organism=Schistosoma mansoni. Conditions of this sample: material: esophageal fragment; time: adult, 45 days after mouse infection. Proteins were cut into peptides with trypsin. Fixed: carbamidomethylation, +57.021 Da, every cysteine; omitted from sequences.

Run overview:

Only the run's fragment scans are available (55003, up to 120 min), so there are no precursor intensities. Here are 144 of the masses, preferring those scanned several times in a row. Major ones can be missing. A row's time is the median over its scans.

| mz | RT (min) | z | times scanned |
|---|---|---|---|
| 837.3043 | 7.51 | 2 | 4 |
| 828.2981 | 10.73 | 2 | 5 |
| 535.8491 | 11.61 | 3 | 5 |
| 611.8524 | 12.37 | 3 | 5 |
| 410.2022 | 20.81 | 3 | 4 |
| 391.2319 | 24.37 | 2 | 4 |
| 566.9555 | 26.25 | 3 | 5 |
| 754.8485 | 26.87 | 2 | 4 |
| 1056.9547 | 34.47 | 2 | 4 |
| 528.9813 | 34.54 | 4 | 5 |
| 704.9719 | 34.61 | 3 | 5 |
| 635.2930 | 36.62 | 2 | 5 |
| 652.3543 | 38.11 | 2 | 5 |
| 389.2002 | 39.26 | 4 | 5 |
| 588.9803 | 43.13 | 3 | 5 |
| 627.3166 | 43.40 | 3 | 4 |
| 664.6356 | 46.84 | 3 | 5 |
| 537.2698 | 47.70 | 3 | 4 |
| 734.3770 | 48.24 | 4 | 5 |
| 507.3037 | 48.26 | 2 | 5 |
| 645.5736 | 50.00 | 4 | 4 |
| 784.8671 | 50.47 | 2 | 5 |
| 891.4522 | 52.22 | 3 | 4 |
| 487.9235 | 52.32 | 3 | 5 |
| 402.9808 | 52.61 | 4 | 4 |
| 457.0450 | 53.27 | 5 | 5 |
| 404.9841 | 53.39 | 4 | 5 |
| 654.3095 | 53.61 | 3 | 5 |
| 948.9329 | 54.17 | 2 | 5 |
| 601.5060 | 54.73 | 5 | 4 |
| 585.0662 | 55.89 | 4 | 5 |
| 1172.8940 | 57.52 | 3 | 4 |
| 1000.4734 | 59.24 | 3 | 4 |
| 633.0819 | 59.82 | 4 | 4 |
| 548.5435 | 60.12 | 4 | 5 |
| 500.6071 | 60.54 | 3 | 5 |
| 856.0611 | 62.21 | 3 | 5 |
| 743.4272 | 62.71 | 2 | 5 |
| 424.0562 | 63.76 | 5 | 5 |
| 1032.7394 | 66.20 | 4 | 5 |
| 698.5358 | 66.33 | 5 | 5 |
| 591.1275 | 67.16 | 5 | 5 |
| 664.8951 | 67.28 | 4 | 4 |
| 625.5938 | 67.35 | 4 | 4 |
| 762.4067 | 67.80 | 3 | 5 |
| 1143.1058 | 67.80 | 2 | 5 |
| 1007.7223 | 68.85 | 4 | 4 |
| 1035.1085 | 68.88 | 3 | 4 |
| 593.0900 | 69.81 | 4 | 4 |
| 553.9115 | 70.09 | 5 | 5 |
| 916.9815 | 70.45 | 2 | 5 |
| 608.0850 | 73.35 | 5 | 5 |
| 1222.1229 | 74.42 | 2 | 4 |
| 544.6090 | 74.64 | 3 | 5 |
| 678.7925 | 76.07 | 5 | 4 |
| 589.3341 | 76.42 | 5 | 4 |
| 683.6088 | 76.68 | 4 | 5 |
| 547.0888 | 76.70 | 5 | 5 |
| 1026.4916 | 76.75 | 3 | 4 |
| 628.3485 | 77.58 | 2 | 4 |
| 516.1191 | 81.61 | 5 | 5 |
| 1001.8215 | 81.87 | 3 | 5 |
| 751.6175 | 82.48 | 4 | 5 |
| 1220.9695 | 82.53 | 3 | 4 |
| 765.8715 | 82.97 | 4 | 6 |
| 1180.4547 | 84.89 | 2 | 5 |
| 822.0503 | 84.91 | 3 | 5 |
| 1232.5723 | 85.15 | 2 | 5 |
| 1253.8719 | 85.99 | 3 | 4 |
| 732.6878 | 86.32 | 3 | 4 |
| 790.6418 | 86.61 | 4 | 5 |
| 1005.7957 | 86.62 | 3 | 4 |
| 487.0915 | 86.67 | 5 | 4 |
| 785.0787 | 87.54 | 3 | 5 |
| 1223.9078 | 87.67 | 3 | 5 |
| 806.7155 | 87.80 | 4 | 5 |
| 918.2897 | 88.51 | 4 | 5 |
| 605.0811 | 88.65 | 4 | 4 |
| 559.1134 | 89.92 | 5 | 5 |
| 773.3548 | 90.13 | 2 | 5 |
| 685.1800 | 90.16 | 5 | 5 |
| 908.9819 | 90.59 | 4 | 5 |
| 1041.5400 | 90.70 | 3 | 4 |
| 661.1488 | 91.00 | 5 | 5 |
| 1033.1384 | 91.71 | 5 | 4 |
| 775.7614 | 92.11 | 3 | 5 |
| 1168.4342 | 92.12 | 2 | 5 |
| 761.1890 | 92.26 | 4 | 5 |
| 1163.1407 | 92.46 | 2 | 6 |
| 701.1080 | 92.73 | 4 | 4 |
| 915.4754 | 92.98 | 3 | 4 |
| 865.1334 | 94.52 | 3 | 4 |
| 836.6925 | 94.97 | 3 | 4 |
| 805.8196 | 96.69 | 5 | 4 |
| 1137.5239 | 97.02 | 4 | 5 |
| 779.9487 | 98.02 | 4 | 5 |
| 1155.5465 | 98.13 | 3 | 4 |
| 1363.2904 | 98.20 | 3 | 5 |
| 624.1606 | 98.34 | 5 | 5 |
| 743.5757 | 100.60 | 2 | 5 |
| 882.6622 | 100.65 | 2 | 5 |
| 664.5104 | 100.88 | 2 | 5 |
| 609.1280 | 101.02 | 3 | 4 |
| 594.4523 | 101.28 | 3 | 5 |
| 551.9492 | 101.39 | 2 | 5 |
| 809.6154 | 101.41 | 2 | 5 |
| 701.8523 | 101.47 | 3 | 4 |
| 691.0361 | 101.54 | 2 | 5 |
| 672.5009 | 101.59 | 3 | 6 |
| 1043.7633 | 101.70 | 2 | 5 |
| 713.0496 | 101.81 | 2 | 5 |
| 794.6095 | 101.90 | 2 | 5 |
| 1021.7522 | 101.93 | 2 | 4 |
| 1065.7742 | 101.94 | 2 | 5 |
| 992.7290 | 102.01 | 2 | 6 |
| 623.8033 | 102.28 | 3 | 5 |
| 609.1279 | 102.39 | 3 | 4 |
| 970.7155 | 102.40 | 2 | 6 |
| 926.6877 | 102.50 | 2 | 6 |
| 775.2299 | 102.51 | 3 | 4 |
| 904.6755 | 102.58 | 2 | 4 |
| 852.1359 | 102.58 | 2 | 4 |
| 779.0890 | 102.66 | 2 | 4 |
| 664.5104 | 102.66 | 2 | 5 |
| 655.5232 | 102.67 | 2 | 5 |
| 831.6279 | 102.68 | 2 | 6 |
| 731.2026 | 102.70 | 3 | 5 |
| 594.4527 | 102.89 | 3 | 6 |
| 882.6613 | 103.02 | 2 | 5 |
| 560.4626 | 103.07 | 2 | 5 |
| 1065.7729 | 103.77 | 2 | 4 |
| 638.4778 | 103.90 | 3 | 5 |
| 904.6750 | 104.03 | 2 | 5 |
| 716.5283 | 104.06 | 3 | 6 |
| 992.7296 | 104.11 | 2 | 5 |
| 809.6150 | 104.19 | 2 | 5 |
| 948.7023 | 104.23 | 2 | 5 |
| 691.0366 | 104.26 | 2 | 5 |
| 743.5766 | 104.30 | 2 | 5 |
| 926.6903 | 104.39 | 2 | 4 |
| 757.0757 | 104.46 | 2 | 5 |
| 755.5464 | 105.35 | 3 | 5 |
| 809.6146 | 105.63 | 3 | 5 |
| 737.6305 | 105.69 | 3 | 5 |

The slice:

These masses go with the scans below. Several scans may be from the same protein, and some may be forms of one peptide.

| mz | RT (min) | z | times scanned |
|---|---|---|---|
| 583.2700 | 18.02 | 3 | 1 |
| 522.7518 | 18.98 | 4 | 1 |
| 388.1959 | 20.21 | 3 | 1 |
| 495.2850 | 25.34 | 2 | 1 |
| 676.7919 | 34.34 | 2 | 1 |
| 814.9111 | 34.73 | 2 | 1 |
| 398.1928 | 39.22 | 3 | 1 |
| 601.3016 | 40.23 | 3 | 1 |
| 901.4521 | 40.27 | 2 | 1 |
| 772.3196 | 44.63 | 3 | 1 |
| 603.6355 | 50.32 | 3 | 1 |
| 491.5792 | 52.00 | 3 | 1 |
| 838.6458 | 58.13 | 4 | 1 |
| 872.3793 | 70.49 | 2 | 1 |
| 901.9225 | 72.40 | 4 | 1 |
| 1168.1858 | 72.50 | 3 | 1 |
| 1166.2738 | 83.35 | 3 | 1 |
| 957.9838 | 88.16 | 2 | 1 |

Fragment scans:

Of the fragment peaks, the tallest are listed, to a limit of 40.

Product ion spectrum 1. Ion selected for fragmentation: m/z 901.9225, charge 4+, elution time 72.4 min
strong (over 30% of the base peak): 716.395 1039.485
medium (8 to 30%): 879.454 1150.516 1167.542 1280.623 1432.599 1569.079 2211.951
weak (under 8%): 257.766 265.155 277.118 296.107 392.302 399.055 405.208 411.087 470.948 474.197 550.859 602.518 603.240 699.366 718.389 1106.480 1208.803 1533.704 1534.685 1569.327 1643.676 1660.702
Fragment matches: 405.208 -> y3 +TER, 716.395 -> y6 +PLT, 879.454 -> y7 +Y, 1039.485 -> y8 +C, 1167.542 -> y9 +Q, 1280.623 -> y10 +I, 474.197 -> b4, 603.240 -> b5 +E, 1432.599 -> b12, 1660.702 -> b14 +LD, 2211.951 -> b20, 1106.480 -> b20++, 699.366 -> y6-NH3, 1150.516 -> y9-NH3, 1643.676 -> b14-NH3, 277.118 -> FE internal
ID: (-17.03)-QQSFESYLHDVDLDHTGANAIIQCYPLTTER, 90%

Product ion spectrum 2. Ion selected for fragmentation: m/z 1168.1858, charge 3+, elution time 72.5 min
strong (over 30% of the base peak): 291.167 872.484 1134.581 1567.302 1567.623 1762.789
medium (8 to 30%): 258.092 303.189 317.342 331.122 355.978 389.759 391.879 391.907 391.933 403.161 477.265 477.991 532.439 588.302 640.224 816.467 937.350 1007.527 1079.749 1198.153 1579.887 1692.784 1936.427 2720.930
Fragment matches: 291.167 -> y3 +GSK, 477.265 -> y5 +SV, 872.484 -> y9, 1134.581 -> y11 +DF, 1762.789 -> y16, 937.350 -> b9, 588.302 -> y6-NH3, 403.161 -> b4-H2O, 258.092 -> PC internal, 331.122 -> TND internal
ID: DGFTNDSEAVFSDLNQPCQNEDFGPLQSVGSK, 60%

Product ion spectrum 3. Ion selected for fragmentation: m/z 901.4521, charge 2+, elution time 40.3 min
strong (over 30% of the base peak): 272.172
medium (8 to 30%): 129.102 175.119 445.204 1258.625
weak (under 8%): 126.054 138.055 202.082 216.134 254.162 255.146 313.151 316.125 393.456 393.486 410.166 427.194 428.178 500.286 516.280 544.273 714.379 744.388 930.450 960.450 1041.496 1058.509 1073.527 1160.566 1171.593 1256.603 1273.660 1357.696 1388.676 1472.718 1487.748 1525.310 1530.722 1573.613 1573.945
Fragment matches: 175.119 -> y1 +R, 272.172 -> y2 +P, 500.286 -> y4 +LD, 714.379 -> y6 +VD, 930.450 -> y8 +TD, 1058.509 -> y9 +Q, 1171.593 -> y10 +I, 1258.625 -> y11 +S, 1357.696 -> y12 +V, 1472.718 -> y13 +D, 202.082 -> b2 +NS, 445.204 -> b4 +KD, 544.273 -> b5 +V, 744.388 -> b7 +SI, 1530.722 -> b14, 254.162 -> y2-H2O, 255.146 -> y2-NH3, 313.151 -> b3-NH3, 427.194 -> b4-H2O, 428.178 -> b4-NH3, 516.280 -> a5, 216.134 -> SK internal
ID: NSKDVSIQTDVDLDPR, 99%

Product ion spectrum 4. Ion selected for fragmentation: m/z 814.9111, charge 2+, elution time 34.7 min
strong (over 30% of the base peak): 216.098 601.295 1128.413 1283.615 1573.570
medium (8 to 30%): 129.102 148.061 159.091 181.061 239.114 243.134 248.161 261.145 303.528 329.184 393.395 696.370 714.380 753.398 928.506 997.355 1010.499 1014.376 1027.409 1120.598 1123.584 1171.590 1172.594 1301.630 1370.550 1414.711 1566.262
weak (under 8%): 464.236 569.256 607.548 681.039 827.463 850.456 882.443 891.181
Fragment matches: 248.161 -> y2 +TK, 464.236 -> y4 +TD, 601.295 -> y5 +H, 714.380 -> y6 +L, 827.463 -> y7 +L, 928.506 -> y8 +T, 1171.590 -> y10 +NE, 216.098 -> b2 +SQ, 329.184 -> b3 +L, 129.102 -> y1-H2O, 696.370 -> y6-H2O, 1283.615 -> y11-NH3, 239.114 -> HT internal, 243.134 -> LE internal, 1172.594 -> y10 isotope
ID: SQLENETLLHTDTK, 99%

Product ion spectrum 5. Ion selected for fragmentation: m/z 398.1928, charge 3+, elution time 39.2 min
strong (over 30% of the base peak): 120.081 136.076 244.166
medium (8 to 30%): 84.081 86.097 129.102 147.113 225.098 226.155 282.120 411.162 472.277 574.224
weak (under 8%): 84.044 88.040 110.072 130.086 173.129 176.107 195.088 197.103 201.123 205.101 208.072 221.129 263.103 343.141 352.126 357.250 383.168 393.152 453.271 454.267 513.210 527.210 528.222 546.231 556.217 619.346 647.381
Fragment matches: 147.113 -> y1 +K, 244.166 -> y2 +P, 357.250 -> y3 +L, 472.277 -> y4 +D, 619.346 -> y5 +F, 225.098 -> b2 +SH, 282.120 -> b3 +G, 411.162 -> b4 +E, 574.224 -> b5 +Y, 129.102 -> y1-H2O, 130.086 -> y1-NH3, 226.155 -> y2-H2O, 454.267 -> y4-H2O, 393.152 -> b4-H2O, 556.217 -> b5-H2O, 197.103 -> a2, 383.168 -> a4, 546.231 -> a5, 195.088 -> HG internal, 263.103 -> FD internal, 84.044 -> Imm-E-H2O, 84.081 -> Imm-K-NH3, 86.097 -> Imm-L/I, 88.040 -> Imm-D, 110.072 -> Imm-H, 120.081 -> Imm-F, 136.076 -> Imm-Y
ID: SHGEYFDLPK, 99%

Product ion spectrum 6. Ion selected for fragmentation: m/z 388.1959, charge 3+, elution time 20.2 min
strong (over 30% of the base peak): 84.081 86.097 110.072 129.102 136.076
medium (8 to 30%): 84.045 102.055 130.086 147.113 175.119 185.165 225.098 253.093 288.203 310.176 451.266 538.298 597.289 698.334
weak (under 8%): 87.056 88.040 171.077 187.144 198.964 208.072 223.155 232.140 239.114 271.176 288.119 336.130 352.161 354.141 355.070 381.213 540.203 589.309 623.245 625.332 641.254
Fragment matches: 147.113 -> y1 +K, 310.176 -> y2 +Y, 381.213 -> y3 +A, 597.289 -> y5 +SE, 698.334 -> y6 +T, 129.102 -> y1-H2O, 130.086 -> y1-NH3, 185.165 -> a2, 225.098 -> DH-CO internal, 239.114 -> HT internal, 253.093 -> DH internal, 288.119 -> SEA internal, 336.130 -> DHT-H2O internal, 352.161 -> VDH internal, 354.141 -> DHT internal, 84.045 -> Imm-E-H2O, 84.081 -> Imm-K-NH3, 86.097 -> Imm-L/I, 88.040 -> Imm-D, 102.055 -> Imm-E, 110.072 -> Imm-H, 136.076 -> Imm-Y
ID: LVDHTSEAYK, 99%

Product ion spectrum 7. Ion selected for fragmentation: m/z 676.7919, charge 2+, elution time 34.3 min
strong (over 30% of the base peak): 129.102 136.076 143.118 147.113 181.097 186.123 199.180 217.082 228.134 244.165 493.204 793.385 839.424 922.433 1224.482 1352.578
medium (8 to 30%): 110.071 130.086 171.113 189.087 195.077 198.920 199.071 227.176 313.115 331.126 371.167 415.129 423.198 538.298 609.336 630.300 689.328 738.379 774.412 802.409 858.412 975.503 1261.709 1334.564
Fragment matches: 147.113 -> y1 +K, 858.412 -> y7, 217.082 -> b2 +TD, 129.102 -> y1-H2O, 130.086 -> y1-NH3, 199.071 -> b2-H2O, 189.087 -> a2, 1352.578 -> prec, 110.071 -> Imm-H, 136.076 -> Imm-Y
ID: TDYDSLMDQHK, 90%

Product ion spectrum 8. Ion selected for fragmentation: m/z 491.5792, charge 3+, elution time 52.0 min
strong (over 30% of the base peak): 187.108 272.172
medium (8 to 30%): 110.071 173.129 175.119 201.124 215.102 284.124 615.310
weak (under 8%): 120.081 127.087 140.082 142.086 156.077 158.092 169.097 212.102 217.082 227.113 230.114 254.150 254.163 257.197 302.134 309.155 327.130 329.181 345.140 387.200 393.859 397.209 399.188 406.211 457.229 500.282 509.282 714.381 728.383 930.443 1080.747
Against scan 3, this peptide measures about 329.17 Da lighter. Shared peaks include scan 3's y1, y2, y4 and y6. Shifted by that mass: that scan's b5 to 215.102 (b2 here).
Fragment matches: 175.119 -> y1 +R, 272.172 -> y2 +P, 387.200 -> y3 +D, 500.282 -> y4 +L, 615.310 -> y5 +D, 714.381 -> y6 +V, 215.102 -> b2 +DV, 302.134 -> b3 +S, 158.092 -> y1-NH3, 254.163 -> y2-H2O, 284.124 -> b3-H2O, 397.209 -> b4-H2O, 187.108 -> a2, 173.129 -> SI-CO internal, 201.124 -> SI internal, 212.102 -> QT-H2O internal, 217.082 -> TD internal, 230.114 -> QT internal, 327.130 -> QTD-H2O internal, 329.181 -> SIQ internal, 345.140 -> QTD internal
ID: DVSIQTDVDLDPR, 99%

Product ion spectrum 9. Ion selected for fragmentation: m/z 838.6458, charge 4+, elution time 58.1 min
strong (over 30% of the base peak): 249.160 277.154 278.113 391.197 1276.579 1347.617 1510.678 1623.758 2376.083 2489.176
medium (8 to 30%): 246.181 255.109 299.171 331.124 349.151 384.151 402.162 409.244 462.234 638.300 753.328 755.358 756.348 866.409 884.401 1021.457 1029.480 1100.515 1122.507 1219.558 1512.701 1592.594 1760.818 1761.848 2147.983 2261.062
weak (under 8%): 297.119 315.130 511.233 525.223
Fragment matches: 246.181 -> y2 +VK, 409.244 -> y3 +Y, 755.358 -> y7, 884.401 -> y8 +E, 1021.457 -> y9 +H, 511.233 -> y9++, 1122.507 -> y10 +T, 1219.558 -> y11 +P, 1276.579 -> y12 +G, 1347.617 -> y13 +A, 1510.678 -> y14 +Y, 1623.758 -> y15 +L, 1760.818 -> y16 +H, 2147.983 -> y19 +SNW, 2261.062 -> y20 +L, 2376.083 -> y21 +D, 2489.176 -> y22 +I, 277.154 -> b2 +IY, 391.197 -> b3 +N, 462.234 -> b4 +A, 866.409 -> b23+++, 1029.480 -> b18-H2O++, 249.160 -> a2, 278.113 -> YN internal, 297.119 -> ENA-H2O internal, 299.171 -> NAI internal, 315.130 -> ENA internal, 331.124 -> SEN internal, 349.151 -> YNA internal, 402.162 -> NASE internal, 525.223 -> SNWH internal
ID: IYNASENAIDLSNWHLYAGPTHEGSSDYVK, 99%

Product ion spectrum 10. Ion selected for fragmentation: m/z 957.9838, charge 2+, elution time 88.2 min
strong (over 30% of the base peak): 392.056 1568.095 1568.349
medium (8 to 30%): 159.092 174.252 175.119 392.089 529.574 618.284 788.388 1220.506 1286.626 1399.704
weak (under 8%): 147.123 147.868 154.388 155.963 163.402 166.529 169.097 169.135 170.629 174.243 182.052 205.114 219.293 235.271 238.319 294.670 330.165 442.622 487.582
Fragment matches: 175.119 -> y1 +R, 618.284 -> y5, 788.388 -> y7 +GI, 1286.626 -> y12, 1399.704 -> y13 +I, 330.165 -> b3 +DLT, 159.092 -> Imm-W
ID: DLTWIDNVVAGIAEQDR, 90%

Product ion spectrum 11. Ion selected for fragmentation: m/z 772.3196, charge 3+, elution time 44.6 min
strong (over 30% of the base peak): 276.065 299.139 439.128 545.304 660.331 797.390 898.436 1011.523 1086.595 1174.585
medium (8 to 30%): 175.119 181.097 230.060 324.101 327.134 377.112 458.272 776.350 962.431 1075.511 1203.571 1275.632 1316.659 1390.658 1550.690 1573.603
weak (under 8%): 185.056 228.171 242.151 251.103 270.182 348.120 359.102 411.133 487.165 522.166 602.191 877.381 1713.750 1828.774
Fragment matches: 175.119 -> y1 +R, 458.272 -> y4 +PSV, 545.304 -> y5 +S, 660.331 -> y6 +D, 797.390 -> y7 +H, 898.436 -> y8 +T, 1011.523 -> y9 +L, 1174.585 -> y10 +Y, 1275.632 -> y11 +T, 1390.658 -> y12 +D, 1550.690 -> y13 +C, 1713.750 -> y14 +Y, 1828.774 -> y15 +D, 327.134 -> b2 +YY, 487.165 -> b3 +C, 602.191 -> b4 +D, 299.139 -> a2, 276.065 -> CD internal, 324.101 -> YC internal, 359.102 -> CDT-H2O internal, 377.112 -> CDT internal, 439.128 -> YCD internal
ID: YYCDYCDTYLTHDSPSVR, 99%
Probably co-isolated: VKIQIWDTAGQER, charge 2, m/z 772.42; its peaks: 228.171 -> b2, 776.350 -> y7, 962.431 -> y8, 1075.511 -> y9, 1203.571 -> y10, 1316.659 -> y11

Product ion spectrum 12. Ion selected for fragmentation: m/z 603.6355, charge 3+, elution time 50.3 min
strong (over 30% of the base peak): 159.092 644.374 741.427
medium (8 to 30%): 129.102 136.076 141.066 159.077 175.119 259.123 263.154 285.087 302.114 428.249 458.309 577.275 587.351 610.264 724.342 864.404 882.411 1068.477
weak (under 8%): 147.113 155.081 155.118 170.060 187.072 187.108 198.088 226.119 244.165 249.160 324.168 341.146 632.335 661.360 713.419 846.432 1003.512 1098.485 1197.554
Fragment matches: 175.119 -> y1 +R, 458.309 -> y4 +GLL, 587.351 -> y5 +E, 644.374 -> y6 +G, 741.427 -> y7 +P, 187.072 -> b2 +AD, 341.146 -> b4 +GP, 577.275 -> b6 +VH, 724.342 -> b7 +F, 882.411 -> b9 +AS, 1068.477 -> b11 +AD, 864.404 -> b9-H2O, 159.077 -> a2, 155.081 -> GP internal
ID: ADGPVHFASADPGEGLLR, 99%

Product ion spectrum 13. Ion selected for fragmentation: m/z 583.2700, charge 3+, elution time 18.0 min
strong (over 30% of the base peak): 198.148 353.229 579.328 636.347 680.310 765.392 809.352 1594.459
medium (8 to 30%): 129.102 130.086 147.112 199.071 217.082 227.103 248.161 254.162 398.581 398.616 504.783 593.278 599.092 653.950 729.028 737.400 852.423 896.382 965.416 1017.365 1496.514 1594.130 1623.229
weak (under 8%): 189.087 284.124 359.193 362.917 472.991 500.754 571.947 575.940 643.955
Fragment matches: 147.112 -> y1 +K, 248.161 -> y2 +T, 593.278 -> y5 +SEE, 680.310 -> y6 +S, 809.352 -> y7 +E, 896.382 -> y8 +S, 254.162 -> b2 +RP, 353.229 -> b3 +V, 579.328 -> b5 +PE, 636.347 -> b6 +G, 765.392 -> b7 +E, 852.423 -> b8 +S, 129.102 -> y1-H2O, 130.086 -> y1-NH3, 359.193 -> y3-H2O, 965.416 -> y9-H2O, 189.087 -> ES-CO internal, 199.071 -> ES-H2O internal, 217.082 -> ES internal, 227.103 -> PE internal, 284.124 -> PEG internal
ID: RPVPEGESSESSEETK, 99%

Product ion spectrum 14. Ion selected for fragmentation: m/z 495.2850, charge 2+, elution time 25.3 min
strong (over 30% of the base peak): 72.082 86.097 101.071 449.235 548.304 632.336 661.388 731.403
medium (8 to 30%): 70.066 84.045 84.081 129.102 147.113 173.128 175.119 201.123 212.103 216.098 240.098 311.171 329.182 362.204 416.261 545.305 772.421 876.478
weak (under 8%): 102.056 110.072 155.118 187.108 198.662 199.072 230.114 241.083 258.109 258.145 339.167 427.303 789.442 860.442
Fragment matches: 147.113 -> y1 +K, 362.204 -> y3 +SQ, 449.235 -> y4 +S, 548.304 -> y5 +V, 661.388 -> y6 +L, 789.442 -> y7 +Q, 876.478 -> y8 +S, 201.123 -> b2 +LS, 329.182 -> b3 +Q, 129.102 -> y1-H2O, 258.145 -> y2-NH3, 772.421 -> y7-NH3, 311.171 -> b3-H2O, 173.128 -> a2, 187.108 -> VS internal, 216.098 -> SQ internal, 72.082 -> Imm-V, 84.045 -> Imm-Q-NH3, 84.081 -> Imm-K-NH3, 86.097 -> Imm-L/I, 101.071 -> Imm-Q
ID: LSQLVSSQK, 99%

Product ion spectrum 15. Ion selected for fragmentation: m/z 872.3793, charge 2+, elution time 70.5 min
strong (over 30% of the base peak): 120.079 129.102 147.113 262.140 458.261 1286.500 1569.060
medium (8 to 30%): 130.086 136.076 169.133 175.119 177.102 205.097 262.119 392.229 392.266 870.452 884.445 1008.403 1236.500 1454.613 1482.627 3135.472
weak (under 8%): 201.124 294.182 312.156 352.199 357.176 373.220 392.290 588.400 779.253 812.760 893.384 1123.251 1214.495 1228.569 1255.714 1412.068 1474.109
Fragment matches: nothing assigned
ID: not identified

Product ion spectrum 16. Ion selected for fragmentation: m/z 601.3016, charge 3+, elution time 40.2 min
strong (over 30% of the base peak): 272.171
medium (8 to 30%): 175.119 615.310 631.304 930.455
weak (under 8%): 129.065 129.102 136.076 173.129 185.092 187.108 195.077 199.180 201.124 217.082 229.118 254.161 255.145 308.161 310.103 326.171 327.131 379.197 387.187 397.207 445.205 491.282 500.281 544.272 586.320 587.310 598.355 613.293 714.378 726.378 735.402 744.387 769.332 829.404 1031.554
Same neutral mass as scan 3, at another charge and at about the same time. Shared peaks include scan 3's b4, b5, b7, y1, y2, y4, y6 and y8.
Fragment matches: 175.119 -> y1 +R, 272.171 -> y2 +P, 500.281 -> y4 +LD, 615.310 -> y5 +D, 308.161 -> y5++, 714.378 -> y6 +V, 829.404 -> y7 +D, 930.455 -> y8 +T, 445.205 -> b4, 544.272 -> b5 +V, 631.304 -> b6 +S, 744.387 -> b7 +I, 254.161 -> y2-H2O, 255.145 -> y2-NH3, 613.293 -> b6-H2O, 726.378 -> b7-H2O, 173.129 -> SI-CO internal, 187.108 -> VS internal, 201.124 -> SI internal, 217.082 -> TD internal, 229.118 -> DL internal, 326.171 -> LDP internal
ID: NSKDVSIQTDVDLDPR, 99%

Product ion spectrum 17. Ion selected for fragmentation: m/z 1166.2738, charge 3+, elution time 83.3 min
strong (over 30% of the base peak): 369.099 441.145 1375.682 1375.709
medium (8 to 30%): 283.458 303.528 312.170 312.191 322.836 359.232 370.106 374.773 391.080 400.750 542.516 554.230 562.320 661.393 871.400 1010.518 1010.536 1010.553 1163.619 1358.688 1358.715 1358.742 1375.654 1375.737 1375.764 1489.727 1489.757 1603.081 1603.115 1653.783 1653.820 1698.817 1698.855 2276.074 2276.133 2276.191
Fragment matches: 562.320 -> y5, 661.393 -> y6 +V, 1163.619 -> y11, 1375.709 -> y13 +PD, 1489.757 -> y14 +N, 312.191 -> b3 +TPI, 1358.742 -> b12, 1358.688 -> y13-NH3
ID: TPILPSHLLEQEFQNLFNPDTSNSIVTQSVK, 60%

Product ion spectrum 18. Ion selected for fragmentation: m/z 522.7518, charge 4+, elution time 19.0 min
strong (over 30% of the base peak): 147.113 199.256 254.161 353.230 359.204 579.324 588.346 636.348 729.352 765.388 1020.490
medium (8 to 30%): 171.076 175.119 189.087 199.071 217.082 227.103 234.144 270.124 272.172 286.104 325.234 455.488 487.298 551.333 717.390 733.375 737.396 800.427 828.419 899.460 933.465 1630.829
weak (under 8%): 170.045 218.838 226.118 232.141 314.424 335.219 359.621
Compared with scan 13, the neutral mass is about 340.19 Da heavier. Recurring here: scan 13's b2, b3, b5, b6 and b7. Shifted by that mass: scan 13's y1 to 487.298 (y4 here), y2 to 588.346 (y5 here), y5 to 933.465 (y8 here), y6 to 1020.490 (y9 here).
Fragment matches: 175.119 -> y1 +R, 272.172 -> y2 +P, 359.204 -> y3 +S, 487.298 -> y4 +K, 588.346 -> y5 +T, 717.390 -> y6 +E, 933.465 -> y8 +SE, 1020.490 -> y9 +S, 254.161 -> b2 +RP, 353.230 -> b3 +V, 579.324 -> b5 +PE, 636.348 -> b6 +G, 765.388 -> b7 +E, 828.419 -> y7-H2O, 335.219 -> b3-H2O, 325.234 -> a3, 551.333 -> a5, 737.396 -> a7, 189.087 -> ES-CO internal, 199.071 -> ES-H2O internal, 217.082 -> ES internal, 227.103 -> PE internal
ID: RPVPEGESSESSEETKSPR, 99%

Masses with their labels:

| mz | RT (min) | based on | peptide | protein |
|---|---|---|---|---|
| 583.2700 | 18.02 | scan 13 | RPVPEGESSESSEETK | LTD domain-containing protein (A0A5K4FB57) |
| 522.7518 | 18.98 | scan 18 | RPVPEGESSESSEETKSPR | LTD domain-containing protein (A0A5K4FB57) |
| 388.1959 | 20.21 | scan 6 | LVDHTSEAYK | U1 small nuclear ribonucleoprotein C (C1M270) |
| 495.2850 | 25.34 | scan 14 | LSQLVSSQK | LTD domain-containing protein (A0A5K4FB57) |
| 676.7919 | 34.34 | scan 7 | TDYDSLMDQHK | LTD domain-containing protein (A0A5K4FB57) |
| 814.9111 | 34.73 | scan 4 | SQLENETLLHTDTK | LTD domain-containing protein (A0A5K4FB57) |
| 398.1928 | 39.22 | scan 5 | SHGEYFDLPK | LTD domain-containing protein (A0A5K4FB57) |
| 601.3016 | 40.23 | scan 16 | NSKDVSIQTDVDLDPR | 13 kDa tegumental antigen Sm13 (Q94759) |
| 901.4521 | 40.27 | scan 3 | NSKDVSIQTDVDLDPR | 13 kDa tegumental antigen Sm13 (Q94759) |
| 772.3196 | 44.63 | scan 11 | YYCDYCDTYLTHDSPSVR | U1 small nuclear ribonucleoprotein C (C1M270) |
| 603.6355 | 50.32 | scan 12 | ADGPVHFASADPGEGLLR | LTD domain-containing protein (A0A5K4FB57) |
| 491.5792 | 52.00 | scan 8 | DVSIQTDVDLDPR | 13 kDa tegumental antigen Sm13 (Q94759) |
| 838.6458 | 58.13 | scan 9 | IYNASENAIDLSNWHLYAGPTHEGSSDYVK | LTD domain-containing protein (A0A5K4FB57) |
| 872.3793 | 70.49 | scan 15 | no label | - |
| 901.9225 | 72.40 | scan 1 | (-17.03)-QQSFESYLHDVDLDHTGANAIIQCYPLTTER | LTD domain-containing protein (A0A5K4FB57) |
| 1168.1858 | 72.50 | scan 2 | DGFTNDSEAVFSDLNQPCQNEDFGPLQSVGSK (uncertain) | Islet cell autoantigen, putative (A0A3Q0KL51), if the peptide is right |
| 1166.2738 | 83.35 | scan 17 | TPILPSHLLEQEFQNLFNPDTSNSIVTQSVK (uncertain) | Islet cell autoantigen, putative (A0A3Q0KL51), if the peptide is right |
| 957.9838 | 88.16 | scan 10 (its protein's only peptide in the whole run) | DLTWIDNVVAGIAEQDR | m7GpppX diphosphatase (A0A3Q0KRY6) (rests on one peptide) |

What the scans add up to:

- Scans 1, 4, 5, 7, 9, 12, 13, 14 and 18: 9 peptides of LTD domain-containing protein (A0A5K4FB57). These scans cover residues 16-34, 172-182, 186-199, 301-309, 431-461, 505-552 and 699-708 of its 739 residues.
- Scans 3, 8 and 16: 2 peptides of 13 kDa tegumental antigen Sm13 (Q94759). These scans cover residues 32-47 of its 105 residues.
- Scans 6 and 11: 2 peptides of U1 small nuclear ribonucleoprotein C (C1M270). These scans cover residues 4-21 and 49-58 of its 132 residues.